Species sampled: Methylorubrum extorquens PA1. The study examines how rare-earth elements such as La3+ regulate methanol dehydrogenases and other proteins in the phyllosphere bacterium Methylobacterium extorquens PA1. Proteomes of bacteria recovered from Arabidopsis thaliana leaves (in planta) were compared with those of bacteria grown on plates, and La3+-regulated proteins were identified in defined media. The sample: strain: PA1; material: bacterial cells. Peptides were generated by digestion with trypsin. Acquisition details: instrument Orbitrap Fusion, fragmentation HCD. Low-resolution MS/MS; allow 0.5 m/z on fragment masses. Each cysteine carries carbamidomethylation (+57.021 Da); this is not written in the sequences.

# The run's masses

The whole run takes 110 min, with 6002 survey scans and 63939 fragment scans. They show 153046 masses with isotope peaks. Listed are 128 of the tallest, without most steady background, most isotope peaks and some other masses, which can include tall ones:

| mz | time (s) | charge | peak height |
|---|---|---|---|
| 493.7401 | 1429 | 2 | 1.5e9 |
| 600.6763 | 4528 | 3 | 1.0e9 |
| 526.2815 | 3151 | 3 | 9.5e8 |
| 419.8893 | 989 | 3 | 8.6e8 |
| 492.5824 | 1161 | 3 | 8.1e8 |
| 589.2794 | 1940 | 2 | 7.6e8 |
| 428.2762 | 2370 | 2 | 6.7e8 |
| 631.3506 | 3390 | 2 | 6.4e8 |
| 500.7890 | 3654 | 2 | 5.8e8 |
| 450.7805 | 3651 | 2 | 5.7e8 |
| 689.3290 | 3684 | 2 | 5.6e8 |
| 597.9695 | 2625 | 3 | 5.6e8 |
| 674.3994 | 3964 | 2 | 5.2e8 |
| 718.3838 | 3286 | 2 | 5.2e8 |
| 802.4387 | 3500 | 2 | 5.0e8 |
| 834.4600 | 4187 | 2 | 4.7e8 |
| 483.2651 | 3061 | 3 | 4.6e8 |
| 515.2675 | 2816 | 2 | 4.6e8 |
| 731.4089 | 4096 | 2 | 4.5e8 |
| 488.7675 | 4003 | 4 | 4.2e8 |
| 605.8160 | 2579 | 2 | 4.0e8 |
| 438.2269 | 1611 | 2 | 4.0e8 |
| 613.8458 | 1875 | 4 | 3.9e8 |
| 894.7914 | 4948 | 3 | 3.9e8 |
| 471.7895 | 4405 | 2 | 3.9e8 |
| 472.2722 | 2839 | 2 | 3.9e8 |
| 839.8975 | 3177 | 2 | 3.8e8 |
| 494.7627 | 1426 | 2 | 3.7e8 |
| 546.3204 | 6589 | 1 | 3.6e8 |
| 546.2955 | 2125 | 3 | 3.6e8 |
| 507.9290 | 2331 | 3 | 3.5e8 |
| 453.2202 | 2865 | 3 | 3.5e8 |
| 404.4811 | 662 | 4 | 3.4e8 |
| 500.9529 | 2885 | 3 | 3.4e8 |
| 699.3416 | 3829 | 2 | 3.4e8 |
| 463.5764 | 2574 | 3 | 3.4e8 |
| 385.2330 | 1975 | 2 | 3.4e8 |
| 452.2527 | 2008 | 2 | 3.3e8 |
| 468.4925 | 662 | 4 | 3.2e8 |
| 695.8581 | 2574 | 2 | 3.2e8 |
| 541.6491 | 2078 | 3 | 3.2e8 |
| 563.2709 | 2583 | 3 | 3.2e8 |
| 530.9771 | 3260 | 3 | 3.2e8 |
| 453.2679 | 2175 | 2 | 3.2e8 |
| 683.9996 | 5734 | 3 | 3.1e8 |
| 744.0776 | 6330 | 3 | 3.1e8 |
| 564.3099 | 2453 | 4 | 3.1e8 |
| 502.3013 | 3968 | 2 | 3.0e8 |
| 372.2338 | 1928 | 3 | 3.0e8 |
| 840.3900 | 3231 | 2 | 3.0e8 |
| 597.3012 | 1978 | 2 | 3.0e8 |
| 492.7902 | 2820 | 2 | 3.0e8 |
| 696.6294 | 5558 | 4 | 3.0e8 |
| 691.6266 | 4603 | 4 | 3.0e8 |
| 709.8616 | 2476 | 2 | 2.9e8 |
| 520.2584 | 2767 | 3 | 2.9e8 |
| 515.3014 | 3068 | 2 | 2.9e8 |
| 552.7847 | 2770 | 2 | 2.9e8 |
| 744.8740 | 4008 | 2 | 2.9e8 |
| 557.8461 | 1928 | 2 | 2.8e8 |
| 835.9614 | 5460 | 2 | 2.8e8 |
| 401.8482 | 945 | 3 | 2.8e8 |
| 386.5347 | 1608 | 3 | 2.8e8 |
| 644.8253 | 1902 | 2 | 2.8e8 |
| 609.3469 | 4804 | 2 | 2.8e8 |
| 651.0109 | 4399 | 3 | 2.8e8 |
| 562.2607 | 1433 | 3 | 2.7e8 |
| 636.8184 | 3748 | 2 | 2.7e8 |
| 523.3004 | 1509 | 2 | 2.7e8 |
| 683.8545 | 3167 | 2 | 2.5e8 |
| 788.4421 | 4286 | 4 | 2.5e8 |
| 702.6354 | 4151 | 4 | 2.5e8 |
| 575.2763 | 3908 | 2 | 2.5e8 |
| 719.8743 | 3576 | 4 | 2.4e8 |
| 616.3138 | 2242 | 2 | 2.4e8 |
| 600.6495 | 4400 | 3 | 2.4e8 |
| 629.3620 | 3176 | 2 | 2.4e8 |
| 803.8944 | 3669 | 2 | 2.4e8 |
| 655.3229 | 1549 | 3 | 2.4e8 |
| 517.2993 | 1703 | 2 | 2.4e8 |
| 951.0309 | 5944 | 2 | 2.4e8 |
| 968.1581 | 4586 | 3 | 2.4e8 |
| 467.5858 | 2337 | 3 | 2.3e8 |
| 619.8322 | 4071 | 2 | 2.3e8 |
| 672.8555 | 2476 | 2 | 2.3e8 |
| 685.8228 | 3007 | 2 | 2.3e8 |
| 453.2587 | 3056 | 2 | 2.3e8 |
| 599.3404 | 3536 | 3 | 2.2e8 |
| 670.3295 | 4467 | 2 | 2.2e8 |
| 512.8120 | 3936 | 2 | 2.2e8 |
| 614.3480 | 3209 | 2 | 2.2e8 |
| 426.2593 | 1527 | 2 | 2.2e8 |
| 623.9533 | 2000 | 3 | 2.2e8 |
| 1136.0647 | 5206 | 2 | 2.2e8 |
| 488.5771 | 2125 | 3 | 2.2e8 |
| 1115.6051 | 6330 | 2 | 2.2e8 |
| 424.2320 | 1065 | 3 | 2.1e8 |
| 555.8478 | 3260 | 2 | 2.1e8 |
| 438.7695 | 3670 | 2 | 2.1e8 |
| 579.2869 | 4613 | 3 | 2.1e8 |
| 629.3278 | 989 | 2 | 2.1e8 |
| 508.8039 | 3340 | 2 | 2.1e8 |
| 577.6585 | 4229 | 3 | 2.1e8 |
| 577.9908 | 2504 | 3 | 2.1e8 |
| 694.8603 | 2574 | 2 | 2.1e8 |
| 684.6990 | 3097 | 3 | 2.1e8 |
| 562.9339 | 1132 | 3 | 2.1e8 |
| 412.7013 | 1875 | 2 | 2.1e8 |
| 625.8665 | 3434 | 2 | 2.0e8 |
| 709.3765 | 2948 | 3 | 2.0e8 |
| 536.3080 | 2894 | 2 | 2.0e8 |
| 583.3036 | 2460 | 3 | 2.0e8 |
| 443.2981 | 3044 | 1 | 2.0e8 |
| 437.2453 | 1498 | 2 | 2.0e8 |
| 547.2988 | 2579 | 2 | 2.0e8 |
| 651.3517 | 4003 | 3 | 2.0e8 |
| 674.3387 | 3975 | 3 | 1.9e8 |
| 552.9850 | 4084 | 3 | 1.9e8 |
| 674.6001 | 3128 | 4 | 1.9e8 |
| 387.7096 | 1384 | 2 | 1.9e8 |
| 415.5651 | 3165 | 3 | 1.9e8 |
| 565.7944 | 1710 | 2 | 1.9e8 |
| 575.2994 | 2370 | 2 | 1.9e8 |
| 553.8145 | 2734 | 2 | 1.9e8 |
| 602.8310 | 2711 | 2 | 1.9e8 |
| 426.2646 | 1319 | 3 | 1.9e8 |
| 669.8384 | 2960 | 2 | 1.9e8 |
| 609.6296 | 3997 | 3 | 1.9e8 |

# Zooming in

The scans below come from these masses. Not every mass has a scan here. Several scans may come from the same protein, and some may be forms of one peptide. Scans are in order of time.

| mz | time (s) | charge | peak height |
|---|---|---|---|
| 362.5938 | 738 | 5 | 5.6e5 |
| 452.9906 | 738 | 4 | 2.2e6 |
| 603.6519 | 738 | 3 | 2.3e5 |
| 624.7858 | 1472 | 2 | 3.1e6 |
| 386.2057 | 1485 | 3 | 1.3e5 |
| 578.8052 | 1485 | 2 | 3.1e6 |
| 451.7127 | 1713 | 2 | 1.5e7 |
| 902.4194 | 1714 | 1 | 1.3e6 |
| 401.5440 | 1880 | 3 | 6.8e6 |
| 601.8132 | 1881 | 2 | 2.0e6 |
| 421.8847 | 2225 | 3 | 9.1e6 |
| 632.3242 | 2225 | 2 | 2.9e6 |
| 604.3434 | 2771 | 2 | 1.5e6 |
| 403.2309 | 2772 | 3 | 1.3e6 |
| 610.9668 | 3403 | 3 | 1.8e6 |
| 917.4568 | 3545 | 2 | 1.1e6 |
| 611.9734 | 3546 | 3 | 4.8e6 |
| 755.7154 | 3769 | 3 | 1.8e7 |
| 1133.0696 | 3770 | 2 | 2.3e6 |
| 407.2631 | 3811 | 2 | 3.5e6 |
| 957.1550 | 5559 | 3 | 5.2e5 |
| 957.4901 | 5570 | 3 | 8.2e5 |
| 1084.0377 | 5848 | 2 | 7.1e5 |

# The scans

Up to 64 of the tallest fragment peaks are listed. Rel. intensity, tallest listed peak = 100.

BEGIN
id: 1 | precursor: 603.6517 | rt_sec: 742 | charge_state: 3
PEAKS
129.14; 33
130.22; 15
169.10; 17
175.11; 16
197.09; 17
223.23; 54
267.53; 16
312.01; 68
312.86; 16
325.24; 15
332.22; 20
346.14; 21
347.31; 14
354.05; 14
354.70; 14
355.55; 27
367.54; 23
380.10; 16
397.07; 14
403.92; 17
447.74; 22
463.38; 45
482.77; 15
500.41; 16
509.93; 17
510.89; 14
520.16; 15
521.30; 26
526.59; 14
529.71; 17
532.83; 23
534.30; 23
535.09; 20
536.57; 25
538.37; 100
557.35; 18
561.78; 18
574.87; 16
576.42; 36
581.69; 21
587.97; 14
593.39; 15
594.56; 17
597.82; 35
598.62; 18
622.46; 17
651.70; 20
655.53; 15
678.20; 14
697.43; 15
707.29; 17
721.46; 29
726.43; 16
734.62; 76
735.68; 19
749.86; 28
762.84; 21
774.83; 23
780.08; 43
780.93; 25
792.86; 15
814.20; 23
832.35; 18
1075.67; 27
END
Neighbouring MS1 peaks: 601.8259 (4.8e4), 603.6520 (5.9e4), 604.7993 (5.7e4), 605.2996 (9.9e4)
Marked peaks: 175.11 y1; 312.01 y2; 538.37 y4; 734.62 y6; 651.70 y11++; 780.08 y13++; 380.10 b3; 1075.67 b9; 749.86 b13++; 521.30 y4-NH3; 223.23 a2; 597.82 prec-H2O+++; 735.68 y6 isotope
Top candidate: SYEQRPVSKPVPEHR
Probability: 0.99
Other contenders: none in contention

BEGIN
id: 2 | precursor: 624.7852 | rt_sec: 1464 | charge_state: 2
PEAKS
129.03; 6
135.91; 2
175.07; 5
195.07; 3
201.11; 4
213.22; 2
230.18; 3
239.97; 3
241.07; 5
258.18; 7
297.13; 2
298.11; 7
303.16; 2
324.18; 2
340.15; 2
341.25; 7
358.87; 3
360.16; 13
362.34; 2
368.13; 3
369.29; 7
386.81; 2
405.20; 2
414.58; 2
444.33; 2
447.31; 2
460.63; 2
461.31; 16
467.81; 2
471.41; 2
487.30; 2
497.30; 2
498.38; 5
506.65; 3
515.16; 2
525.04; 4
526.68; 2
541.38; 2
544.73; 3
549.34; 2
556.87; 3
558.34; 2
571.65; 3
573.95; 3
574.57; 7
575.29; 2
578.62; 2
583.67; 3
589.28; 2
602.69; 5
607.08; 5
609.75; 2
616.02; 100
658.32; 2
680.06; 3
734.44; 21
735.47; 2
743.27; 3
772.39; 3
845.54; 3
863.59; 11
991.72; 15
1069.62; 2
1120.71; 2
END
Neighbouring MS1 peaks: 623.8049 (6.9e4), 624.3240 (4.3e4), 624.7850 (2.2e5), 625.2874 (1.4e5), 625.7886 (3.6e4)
Marked peaks: 175.07 y1; 360.16 y4; 461.31 y5; 574.57 y6; 734.44 y7; 863.59 y8; 467.81 y9++; 991.72 y10; 258.18 b2; 515.16 b5; 845.54 y8-H2O; 241.07 b2-NH3; 297.13 b3-H2O; 298.11 b3-NH3; 368.13 b4-H2O; 369.29 b4-NH3; 498.38 b5-NH3; 658.32 b6-NH3; 230.18 a2; 616.02 prec-H2O++; 735.47 y7 isotope
Top candidate: QEGAECLTGGAR
Probability: 0.99
Other contenders: none in contention

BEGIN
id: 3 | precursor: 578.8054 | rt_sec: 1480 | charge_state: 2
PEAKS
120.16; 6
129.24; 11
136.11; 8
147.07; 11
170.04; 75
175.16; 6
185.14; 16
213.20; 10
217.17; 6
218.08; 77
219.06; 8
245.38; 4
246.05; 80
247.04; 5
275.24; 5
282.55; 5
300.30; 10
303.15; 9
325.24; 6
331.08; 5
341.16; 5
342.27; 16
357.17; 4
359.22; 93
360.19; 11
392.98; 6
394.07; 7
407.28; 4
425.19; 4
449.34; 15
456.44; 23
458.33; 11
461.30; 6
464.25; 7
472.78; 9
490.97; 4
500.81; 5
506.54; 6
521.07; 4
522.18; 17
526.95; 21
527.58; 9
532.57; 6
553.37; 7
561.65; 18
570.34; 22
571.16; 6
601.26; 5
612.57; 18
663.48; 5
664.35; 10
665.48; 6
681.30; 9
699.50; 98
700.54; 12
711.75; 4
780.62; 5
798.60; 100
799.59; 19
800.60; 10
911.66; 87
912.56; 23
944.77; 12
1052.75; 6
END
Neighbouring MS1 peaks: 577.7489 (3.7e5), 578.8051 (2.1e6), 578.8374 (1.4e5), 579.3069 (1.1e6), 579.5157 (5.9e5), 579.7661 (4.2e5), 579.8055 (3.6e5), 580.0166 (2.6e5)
Marked peaks: 147.07 y1; 275.24 y2; 449.34 y4; 612.57 y5; 699.50 y6; 798.60 y7; 911.66 y8; 456.44 y8++; 522.18 y9++; 246.05 b2; 359.22 b3; 458.33 b4; 129.24 y1-H2O; 780.62 y7-H2O; 341.16 b3-H2O; 342.27 b3-NH3; 218.08 a2; 136.11 imm(Y); 360.19 b3 isotope; 700.54 y6 isotope; 799.59 y7 isotope; 912.56 y8 isotope
Top candidate: NMLVSYSSKK
Probability: 0.99
Other contenders: none in contention

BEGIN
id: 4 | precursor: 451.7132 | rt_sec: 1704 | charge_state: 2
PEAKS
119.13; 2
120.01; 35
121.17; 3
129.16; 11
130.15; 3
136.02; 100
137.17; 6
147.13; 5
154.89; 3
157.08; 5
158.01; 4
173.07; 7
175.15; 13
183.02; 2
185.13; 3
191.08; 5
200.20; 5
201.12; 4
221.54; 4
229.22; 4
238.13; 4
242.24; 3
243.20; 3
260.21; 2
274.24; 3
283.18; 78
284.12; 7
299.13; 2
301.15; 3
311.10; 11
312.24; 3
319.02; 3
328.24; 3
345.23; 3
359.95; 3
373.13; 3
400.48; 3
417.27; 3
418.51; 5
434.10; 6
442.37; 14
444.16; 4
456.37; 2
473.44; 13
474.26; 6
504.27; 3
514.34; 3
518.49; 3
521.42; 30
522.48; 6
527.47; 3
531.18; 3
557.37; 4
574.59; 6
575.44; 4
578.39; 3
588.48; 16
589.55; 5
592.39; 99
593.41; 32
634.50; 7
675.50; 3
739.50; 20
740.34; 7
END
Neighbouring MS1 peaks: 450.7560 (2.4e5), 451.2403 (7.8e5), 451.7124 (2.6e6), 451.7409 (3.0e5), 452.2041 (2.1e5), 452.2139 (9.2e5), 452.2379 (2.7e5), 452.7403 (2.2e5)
Marked peaks: 175.15 y1; 274.24 y2; 521.42 y4; 592.39 y5; 739.50 y6; 311.10 b2; 417.27 y3-NH3; 504.27 y4-NH3; 283.18 a2; 120.01 imm(F); 522.48 y4 isotope; 593.41 y5 isotope; 740.34 y6 isotope
Top candidate: YFASCVR
Probability: 0.99
Other contenders: none in contention

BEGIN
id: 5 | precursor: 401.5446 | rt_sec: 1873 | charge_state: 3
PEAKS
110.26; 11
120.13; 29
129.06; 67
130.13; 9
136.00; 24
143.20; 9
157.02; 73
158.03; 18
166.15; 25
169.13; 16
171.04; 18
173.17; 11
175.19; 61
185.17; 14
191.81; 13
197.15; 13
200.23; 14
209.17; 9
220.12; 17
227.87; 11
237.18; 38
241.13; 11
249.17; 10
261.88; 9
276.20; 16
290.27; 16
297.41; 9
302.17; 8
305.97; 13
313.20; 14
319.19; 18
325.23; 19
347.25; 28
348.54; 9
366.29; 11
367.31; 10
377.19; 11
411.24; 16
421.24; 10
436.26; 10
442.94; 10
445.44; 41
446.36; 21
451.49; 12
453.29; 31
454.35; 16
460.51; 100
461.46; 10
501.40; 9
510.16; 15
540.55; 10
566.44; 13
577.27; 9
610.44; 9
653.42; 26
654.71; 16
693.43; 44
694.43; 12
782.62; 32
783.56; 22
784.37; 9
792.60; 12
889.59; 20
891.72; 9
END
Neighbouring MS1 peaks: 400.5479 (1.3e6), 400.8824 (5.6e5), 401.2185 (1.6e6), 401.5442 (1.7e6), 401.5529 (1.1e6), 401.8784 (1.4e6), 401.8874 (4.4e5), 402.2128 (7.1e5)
Marked peaks: 175.19 y1; 290.27 y2; 453.29 y3; 653.42 y5; 782.62 y6; 460.51 y7++; 185.17 b2; 421.24 b4; 436.26 y3-NH3; 566.44 y4 or y9++; 110.26 imm(H)
Top candidate: ALVHESIYDR
Probability: 0.99
Other contenders: none in contention

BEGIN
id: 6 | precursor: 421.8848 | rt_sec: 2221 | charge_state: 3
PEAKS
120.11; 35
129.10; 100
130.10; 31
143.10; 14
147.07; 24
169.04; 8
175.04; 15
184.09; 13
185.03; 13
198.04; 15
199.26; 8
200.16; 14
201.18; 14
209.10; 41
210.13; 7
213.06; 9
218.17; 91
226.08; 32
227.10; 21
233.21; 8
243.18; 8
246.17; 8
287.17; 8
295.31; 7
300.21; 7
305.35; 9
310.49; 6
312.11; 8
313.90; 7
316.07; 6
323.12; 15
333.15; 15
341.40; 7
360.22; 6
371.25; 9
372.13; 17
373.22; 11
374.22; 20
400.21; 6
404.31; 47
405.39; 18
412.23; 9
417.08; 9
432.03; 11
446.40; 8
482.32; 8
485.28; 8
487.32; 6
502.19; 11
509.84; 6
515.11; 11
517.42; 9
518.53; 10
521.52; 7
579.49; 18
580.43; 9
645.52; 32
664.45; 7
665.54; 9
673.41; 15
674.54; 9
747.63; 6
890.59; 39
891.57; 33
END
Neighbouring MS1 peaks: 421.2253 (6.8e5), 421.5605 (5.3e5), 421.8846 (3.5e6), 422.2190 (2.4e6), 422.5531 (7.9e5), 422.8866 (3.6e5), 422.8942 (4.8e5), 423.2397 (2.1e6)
Marked peaks: 147.07 y1; 218.17 y2; 333.15 y3; 404.31 y4; 517.42 y5; 664.45 y6; 890.59 y8; 509.84 y9++; 246.17 b2; 129.10 y1-H2O; 200.16 y2-H2O; 201.18 y2-NH3; 374.22 b3 or b6++; 120.11 imm(F); 405.39 y4 isotope
Top candidate: MNKPEFLADAK
Probability: 0.99
Other contenders: none in contention

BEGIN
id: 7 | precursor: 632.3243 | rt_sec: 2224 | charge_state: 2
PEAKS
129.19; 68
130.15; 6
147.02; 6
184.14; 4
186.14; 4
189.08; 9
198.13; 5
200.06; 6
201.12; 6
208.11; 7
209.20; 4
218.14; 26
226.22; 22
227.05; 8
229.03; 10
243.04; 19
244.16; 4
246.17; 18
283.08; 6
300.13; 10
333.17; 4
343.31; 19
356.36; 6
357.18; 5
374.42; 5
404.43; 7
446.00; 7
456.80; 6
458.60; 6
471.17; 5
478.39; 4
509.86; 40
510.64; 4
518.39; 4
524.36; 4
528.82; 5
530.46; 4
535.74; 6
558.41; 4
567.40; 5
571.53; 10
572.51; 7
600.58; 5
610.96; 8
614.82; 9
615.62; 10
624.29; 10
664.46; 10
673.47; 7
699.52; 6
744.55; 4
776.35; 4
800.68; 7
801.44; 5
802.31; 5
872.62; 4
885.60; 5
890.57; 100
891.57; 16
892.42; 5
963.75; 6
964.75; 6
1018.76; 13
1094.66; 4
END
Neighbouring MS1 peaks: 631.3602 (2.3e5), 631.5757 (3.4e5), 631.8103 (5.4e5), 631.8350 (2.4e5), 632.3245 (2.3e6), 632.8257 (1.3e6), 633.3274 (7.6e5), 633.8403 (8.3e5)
The same neutral mass as scan 6, in a different charge state and at about the same time. Shared peaks include scan 6's b2, y1, y3, y4, y6, y8 and y9++.
Marked peaks: 147.02 y1; 333.17 y3; 404.43 y4; 664.46 y6; 890.57 y8; 446.00 y8++; 1018.76 y9; 509.86 y9++; 246.17 b2; 129.19 y1-H2O; 201.12 y2-NH3; 872.62 y8-H2O; 229.03 b2-NH3; 356.36 b3-H2O; 218.14 y2 or a2; 624.29 prec-NH3++; 891.57 y8 isotope
Top candidate: MNKPEFLADAK
Probability: 0.99
Other contenders: none in contention

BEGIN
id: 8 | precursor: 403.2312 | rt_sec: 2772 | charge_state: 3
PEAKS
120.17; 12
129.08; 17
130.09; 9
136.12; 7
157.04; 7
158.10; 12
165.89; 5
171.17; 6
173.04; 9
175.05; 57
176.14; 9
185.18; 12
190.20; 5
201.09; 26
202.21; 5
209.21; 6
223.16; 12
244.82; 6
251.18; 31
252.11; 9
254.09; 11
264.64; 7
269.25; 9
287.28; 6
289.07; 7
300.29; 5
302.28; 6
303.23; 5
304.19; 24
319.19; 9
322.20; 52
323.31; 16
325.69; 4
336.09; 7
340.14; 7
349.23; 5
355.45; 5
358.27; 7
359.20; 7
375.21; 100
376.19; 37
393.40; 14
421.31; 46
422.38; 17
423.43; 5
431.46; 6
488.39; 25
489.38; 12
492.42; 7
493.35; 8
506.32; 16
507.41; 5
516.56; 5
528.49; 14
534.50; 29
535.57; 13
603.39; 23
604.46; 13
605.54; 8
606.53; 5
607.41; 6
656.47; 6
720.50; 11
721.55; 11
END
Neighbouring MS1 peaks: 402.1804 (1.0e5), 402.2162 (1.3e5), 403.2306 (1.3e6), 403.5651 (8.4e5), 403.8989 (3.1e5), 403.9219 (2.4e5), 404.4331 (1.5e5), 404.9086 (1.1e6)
Marked peaks: 175.05 y1; 304.19 y2; 375.21 y3; 488.39 y4; 603.39 y5; 302.28 y5++; 251.18 b2; 322.20 b3; 421.31 b4; 534.50 b5; 720.50 b7; 158.10 y1-NH3; 223.16 a2; 376.19 y3 isotope; 422.38 b4 isotope; 535.57 b5 isotope
Top candidate: LHAVLADIAER
Probability: 0.99
Other contenders: none in contention

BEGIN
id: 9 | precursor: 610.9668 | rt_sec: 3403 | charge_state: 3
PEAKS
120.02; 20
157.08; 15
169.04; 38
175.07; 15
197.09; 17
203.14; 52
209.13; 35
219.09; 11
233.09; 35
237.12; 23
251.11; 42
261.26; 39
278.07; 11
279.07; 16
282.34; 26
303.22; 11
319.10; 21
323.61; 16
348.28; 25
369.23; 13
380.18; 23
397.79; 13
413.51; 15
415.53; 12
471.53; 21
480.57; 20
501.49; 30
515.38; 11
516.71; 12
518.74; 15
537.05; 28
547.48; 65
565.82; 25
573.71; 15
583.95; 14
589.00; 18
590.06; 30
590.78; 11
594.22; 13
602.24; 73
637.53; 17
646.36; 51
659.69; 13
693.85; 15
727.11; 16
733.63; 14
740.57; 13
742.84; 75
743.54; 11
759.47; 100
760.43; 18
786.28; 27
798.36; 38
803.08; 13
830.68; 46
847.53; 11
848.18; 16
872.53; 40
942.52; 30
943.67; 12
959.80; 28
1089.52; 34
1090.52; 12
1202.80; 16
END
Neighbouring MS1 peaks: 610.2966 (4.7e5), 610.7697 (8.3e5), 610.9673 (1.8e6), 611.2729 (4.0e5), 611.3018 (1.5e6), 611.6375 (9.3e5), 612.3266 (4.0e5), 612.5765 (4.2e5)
Marked peaks: 175.07 y1; 303.22 y2; 547.48 y4; 646.36 y5; 830.68 y7; 959.80 y8; 480.57 y8++; 798.36 y13++; 847.53 y14++; 237.12 b2; 515.38 b4; 872.53 b7; 501.49 b8++; 209.13 a2; 537.05 b9++ or y9++; 759.47 b6 or y6
Top candidate: HVYDEDIEALVDEKR
Probability: 0.99
Other contenders: none in contention

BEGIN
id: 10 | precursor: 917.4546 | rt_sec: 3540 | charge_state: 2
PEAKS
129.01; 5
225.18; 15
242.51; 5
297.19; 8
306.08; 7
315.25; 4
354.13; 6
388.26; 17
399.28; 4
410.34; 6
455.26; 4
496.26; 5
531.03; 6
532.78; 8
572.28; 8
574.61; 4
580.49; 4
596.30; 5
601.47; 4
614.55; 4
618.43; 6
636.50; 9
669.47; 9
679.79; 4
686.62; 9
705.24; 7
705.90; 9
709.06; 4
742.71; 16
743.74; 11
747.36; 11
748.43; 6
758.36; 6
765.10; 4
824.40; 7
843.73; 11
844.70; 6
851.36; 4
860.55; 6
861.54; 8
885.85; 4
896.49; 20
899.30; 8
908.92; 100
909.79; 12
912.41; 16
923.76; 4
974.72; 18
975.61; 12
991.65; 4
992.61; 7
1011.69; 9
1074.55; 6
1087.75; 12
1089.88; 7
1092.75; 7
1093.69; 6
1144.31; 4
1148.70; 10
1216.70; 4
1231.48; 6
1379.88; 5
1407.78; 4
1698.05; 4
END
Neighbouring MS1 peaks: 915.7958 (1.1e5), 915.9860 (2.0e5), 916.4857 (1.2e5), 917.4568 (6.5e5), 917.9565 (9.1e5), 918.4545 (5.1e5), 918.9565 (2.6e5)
Marked peaks: 388.26 y4; 574.61 y6; 742.71 y8; 843.73 y9; 974.72 y10; 1087.75 y11; 1216.70 y12; 1379.88 y13; 225.18 b2; 354.13 b3; 455.26 b4; 618.43 b5; 747.36 b6; 860.55 b7; 991.65 b8; 1092.75 b9; 1074.55 b9-H2O; 908.92 prec-H2O++; 748.43 b6 isotope; 844.70 y9 isotope; 975.61 y10 isotope; 1093.69 b9 isotope
Top candidate: HSETYEIMTPASVGLAK
Probability: 0.99
Other contenders: none in contention

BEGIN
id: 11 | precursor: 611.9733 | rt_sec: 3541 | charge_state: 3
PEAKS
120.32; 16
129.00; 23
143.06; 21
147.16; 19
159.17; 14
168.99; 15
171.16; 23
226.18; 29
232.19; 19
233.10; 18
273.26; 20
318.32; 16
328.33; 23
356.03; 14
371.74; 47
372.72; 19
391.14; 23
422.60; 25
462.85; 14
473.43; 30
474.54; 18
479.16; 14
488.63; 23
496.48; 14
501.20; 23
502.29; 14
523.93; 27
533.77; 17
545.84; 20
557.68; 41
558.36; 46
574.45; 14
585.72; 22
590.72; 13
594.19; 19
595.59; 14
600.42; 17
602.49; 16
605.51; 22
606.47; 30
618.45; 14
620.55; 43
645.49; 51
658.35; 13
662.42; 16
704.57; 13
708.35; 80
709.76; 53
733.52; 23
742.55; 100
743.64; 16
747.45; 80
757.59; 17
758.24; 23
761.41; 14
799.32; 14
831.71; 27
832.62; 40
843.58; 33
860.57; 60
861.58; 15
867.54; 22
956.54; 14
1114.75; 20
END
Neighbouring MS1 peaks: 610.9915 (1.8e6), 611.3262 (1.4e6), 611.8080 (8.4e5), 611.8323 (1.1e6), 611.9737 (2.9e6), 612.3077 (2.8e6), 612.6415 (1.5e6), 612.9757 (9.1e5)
The same neutral mass as scan 10, at another charge and at about the same time. The peaks in common include scan 10's b5, b6, b7, y6, y8 and y9.
Marked peaks: 147.16 y1; 574.45 y6; 645.49 y7; 742.55 y8; 371.74 y8++; 843.58 y9; 422.60 y9++; 618.45 b5; 747.45 b6; 860.57 b7; 496.48 b8++; 595.59 b10++; 743.64 y8 isotope; 861.58 b7 isotope
Top candidate: HSETYEIMTPASVGLAK
Probability: 0.99
Other contenders: none in contention

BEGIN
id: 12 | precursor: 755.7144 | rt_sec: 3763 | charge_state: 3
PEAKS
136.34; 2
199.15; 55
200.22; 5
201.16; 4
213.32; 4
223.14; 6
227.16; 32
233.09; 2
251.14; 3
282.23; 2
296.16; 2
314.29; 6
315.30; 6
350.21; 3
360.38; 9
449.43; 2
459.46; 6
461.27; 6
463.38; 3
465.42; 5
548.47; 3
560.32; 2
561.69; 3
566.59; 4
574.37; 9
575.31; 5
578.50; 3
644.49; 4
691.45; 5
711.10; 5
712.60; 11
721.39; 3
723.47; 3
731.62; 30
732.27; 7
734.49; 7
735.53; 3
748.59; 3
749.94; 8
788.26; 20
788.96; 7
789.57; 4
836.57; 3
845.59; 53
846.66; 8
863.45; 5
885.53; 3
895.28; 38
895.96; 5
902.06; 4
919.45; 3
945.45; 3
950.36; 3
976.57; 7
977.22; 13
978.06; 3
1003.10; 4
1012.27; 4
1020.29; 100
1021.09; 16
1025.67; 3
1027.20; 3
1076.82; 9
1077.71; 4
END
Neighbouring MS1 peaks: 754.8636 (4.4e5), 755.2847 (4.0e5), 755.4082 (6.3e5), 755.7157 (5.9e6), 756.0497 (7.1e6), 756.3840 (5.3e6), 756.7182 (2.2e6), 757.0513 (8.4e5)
Relative to scan 2, the neutral mass is about 1016.57 Da heavier. The peaks in common include scan 2's y4, y5, y6, y7 and y8. Moved by the same mass, divided by the ion's charge: scan 2's y9++ to 976.57 (y18++ here).
Marked peaks: 360.38 y4; 461.27 y5; 574.37 y6; 734.49 y7; 863.45 y8; 731.62 y14++; 788.26 y15++; 845.59 y16++; 895.28 y17++; 976.57 y18++; 1020.29 y19++; 1076.82 y20++; 227.16 b2; 314.29 b3; 691.45 b6; 199.15 a2; 749.94 prec-H2O+++; 735.53 y7 isotope
Top candidate: ILSYVDIGRQEGAECLTGGAR
Probability: 0.99
Other contenders: none in contention

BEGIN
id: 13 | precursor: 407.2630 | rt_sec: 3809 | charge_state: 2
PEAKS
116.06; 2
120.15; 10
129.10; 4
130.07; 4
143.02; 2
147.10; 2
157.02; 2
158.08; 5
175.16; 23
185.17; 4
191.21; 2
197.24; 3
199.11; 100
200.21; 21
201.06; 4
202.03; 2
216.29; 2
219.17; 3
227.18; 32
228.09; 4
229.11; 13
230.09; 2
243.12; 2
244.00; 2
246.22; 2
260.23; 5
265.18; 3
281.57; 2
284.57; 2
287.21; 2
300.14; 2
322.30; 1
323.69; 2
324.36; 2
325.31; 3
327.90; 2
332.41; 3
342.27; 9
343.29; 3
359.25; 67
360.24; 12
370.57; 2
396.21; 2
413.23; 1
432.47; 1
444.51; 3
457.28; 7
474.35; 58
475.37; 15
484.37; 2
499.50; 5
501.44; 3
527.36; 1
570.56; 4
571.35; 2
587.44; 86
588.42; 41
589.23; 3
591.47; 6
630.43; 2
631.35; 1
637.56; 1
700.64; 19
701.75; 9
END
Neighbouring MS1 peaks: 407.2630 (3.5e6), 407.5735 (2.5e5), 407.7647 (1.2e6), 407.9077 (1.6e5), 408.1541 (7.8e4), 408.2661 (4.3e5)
Marked peaks: 175.16 y1; 246.22 y2; 359.25 y3; 474.35 y4; 587.44 y5; 700.64 y6; 227.18 b2; 342.27 y3-NH3; 457.28 y4-NH3; 199.11 a2; 360.24 y3 isotope; 475.37 y4 isotope; 588.42 y5 isotope; 701.75 y6 isotope
Top candidate: LLIDLAR
Probability: 0.99
Other contenders: none in contention

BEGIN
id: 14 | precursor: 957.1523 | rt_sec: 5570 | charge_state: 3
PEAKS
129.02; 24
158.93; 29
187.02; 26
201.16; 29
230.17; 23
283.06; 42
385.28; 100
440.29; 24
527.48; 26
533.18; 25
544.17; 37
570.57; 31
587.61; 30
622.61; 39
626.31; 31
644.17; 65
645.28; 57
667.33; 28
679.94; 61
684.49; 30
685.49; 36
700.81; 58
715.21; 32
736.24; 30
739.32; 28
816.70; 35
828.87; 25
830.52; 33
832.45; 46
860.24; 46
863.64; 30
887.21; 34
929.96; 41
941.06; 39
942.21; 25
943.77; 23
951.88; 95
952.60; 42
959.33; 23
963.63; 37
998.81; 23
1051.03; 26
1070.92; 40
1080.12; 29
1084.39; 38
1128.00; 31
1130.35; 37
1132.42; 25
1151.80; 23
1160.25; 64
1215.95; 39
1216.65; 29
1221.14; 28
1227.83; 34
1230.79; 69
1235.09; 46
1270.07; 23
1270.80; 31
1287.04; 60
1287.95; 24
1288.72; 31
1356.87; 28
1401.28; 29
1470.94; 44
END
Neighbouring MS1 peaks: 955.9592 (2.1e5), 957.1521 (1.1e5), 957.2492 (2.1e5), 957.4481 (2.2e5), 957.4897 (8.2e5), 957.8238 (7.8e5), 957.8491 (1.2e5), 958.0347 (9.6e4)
Marked peaks: 385.28 y3; 570.57 y5; 684.49 y6; 544.17 y9++; 1215.95 y10; 587.61 b5 or b10++; 644.17 b11++ or y11++; 700.81 y12++ or b12++; 736.24 y13++ or b13++; 1287.04 y11 or b11; 1470.94 y13 or b13
Top candidate: IADRMEDNLDLIALAETWDNGKPIR
Probability: 0.90
Other contenders: none in contention

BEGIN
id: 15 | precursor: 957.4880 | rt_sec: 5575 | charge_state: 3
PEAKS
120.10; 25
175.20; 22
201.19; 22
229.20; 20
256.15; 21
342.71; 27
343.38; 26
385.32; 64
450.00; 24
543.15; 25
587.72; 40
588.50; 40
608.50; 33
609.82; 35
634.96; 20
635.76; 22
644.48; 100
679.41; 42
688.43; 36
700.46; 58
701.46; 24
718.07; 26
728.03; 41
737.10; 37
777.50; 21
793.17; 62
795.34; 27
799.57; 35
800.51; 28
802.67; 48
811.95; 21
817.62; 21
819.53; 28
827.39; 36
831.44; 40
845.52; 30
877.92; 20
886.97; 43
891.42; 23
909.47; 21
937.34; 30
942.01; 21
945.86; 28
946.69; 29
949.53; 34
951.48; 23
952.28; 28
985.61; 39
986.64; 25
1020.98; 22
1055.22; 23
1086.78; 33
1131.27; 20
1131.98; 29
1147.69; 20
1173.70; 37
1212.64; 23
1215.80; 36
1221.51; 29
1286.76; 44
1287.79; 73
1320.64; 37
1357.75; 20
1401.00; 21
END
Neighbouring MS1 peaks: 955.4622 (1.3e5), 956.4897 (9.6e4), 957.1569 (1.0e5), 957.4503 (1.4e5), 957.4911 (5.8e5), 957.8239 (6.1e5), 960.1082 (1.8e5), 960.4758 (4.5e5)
Marked peaks: 175.20 y1; 385.32 y3; 799.57 y7; 985.61 y8; 1086.78 y9; 1215.80 y10; 608.50 y10++; 831.44 b7; 1173.70 b10; 587.72 b10++ or b5; 700.46 y12++ or b12++; 1286.76 y11 or b11; 951.48 prec-H2O+++; 986.64 y8 isotope
Top candidate: IADRMEDNLDLIALAETWDNGKPIR as its M+1 isotope
Probability: 0.35
Other contenders: IADRMEDN[+0.9840]LDLIALAETWDNGKPIR (0.20); IADRMEDNLDLIALAETWDN[+0.9840]GKPIR (0.10)

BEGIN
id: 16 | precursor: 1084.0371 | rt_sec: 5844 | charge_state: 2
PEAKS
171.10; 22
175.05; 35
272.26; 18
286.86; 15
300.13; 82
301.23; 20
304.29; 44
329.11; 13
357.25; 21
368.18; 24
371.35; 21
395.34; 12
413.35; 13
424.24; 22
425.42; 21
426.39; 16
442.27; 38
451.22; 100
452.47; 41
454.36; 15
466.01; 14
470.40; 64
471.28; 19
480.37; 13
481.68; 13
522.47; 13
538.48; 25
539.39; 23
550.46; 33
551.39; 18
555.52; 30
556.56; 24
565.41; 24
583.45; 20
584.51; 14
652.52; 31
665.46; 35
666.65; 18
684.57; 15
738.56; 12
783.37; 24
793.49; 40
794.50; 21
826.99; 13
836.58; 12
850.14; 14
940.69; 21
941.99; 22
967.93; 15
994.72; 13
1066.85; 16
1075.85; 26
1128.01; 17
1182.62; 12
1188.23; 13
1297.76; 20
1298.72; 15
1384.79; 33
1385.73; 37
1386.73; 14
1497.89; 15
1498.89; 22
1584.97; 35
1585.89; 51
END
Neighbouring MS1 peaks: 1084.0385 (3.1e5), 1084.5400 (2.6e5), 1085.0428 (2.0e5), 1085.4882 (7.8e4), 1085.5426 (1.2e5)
Marked peaks: 175.05 y1; 304.29 y2; 451.22 y3; 550.46 y4; 665.46 y5; 793.49 y6; 940.69 y7; 1182.62 y9; 1297.76 y10; 1384.79 y11; 1497.89 y12; 1584.97 y13; 171.10 b2; 300.13 b3; 413.35 b4; 470.40 b5; 583.45 b6; 783.37 b8; 395.34 b4-H2O; 452.47 b5-H2O; 565.41 b6-H2O; 652.52 b7-H2O; 272.26 a3; 555.52 a6; 471.28 b5 isotope; 666.65 y5 isotope; 794.50 y6 isotope; 1298.72 y10 isotope
Top candidate: LGELGISLSDNQFQDVFER
Probability: 0.99
Other contenders: none in contention

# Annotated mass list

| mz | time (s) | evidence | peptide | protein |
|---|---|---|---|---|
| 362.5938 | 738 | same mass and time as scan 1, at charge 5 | SYEQRPVSKPVPEHR | Uncharacterized protein (A0A1P8QK16) |
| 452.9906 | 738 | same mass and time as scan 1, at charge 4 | SYEQRPVSKPVPEHR | Uncharacterized protein (A0A1P8QK16) |
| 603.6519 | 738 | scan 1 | SYEQRPVSKPVPEHR | Uncharacterized protein (A0A1P8QK16) |
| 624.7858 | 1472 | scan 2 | QEGAECLTGGAR | aldA |
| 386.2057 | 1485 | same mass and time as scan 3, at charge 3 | NMLVSYSSKK | aldA |
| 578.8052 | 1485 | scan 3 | NMLVSYSSKK | aldA |
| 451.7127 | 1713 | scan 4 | YFASCVR | aldA |
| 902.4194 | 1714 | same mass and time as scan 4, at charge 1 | YFASCVR | aldA |
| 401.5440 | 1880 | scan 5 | ALVHESIYDR | aldA |
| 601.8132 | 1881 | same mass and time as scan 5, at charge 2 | ALVHESIYDR | aldA |
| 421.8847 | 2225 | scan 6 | MNKPEFLADAK | aldA |
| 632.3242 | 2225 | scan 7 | MNKPEFLADAK | aldA |
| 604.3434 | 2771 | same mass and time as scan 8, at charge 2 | LHAVLADIAER | panC |
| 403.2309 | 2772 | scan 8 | LHAVLADIAER | panC |
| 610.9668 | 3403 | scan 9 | HVYDEDIEALVDEKR | leuA |
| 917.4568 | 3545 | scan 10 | HSETYEIMTPASVGLAK | leuA |
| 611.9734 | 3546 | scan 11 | HSETYEIMTPASVGLAK | leuA |
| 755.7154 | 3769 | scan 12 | ILSYVDIGRQEGAECLTGGAR | aldA |
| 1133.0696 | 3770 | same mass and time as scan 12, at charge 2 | ILSYVDIGRQEGAECLTGGAR | aldA |
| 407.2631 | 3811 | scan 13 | LLIDLAR | DUF5076 domain-containing protein (A0AAX3WBI4) |
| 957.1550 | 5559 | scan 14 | IADRMEDNLDLIALAETWDNGKPIR | aldA |
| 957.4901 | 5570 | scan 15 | IADRMEDNLDLIALAETWDNGKPIR as its M+1 isotope (only a guess) | aldA, if the peptide is right |
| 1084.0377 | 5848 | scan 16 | LGELGISLSDNQFQDVFER | leuA |

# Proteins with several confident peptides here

- Scans 2, 3, 4, 5, 6, 7, 12 and 14: 7 peptides of Aldehyde dehydrogenase (aldA, A0A1S1P1Q5, Methylorubrum extorquens). These scans cover residues 1-11, 88-112, 128-134, 308-317, 353-373 and 494-503 of its 507 residues. Scan 15 may belong here too.
- Scans 9, 10, 11 and 16: 3 peptides of 2-isopropylmalate synthase (leuA, A0A2N9AQT8, Methylorubrum extorquens). These scans cover residues 314-330, 348-366 and 376-390 of its 520 residues.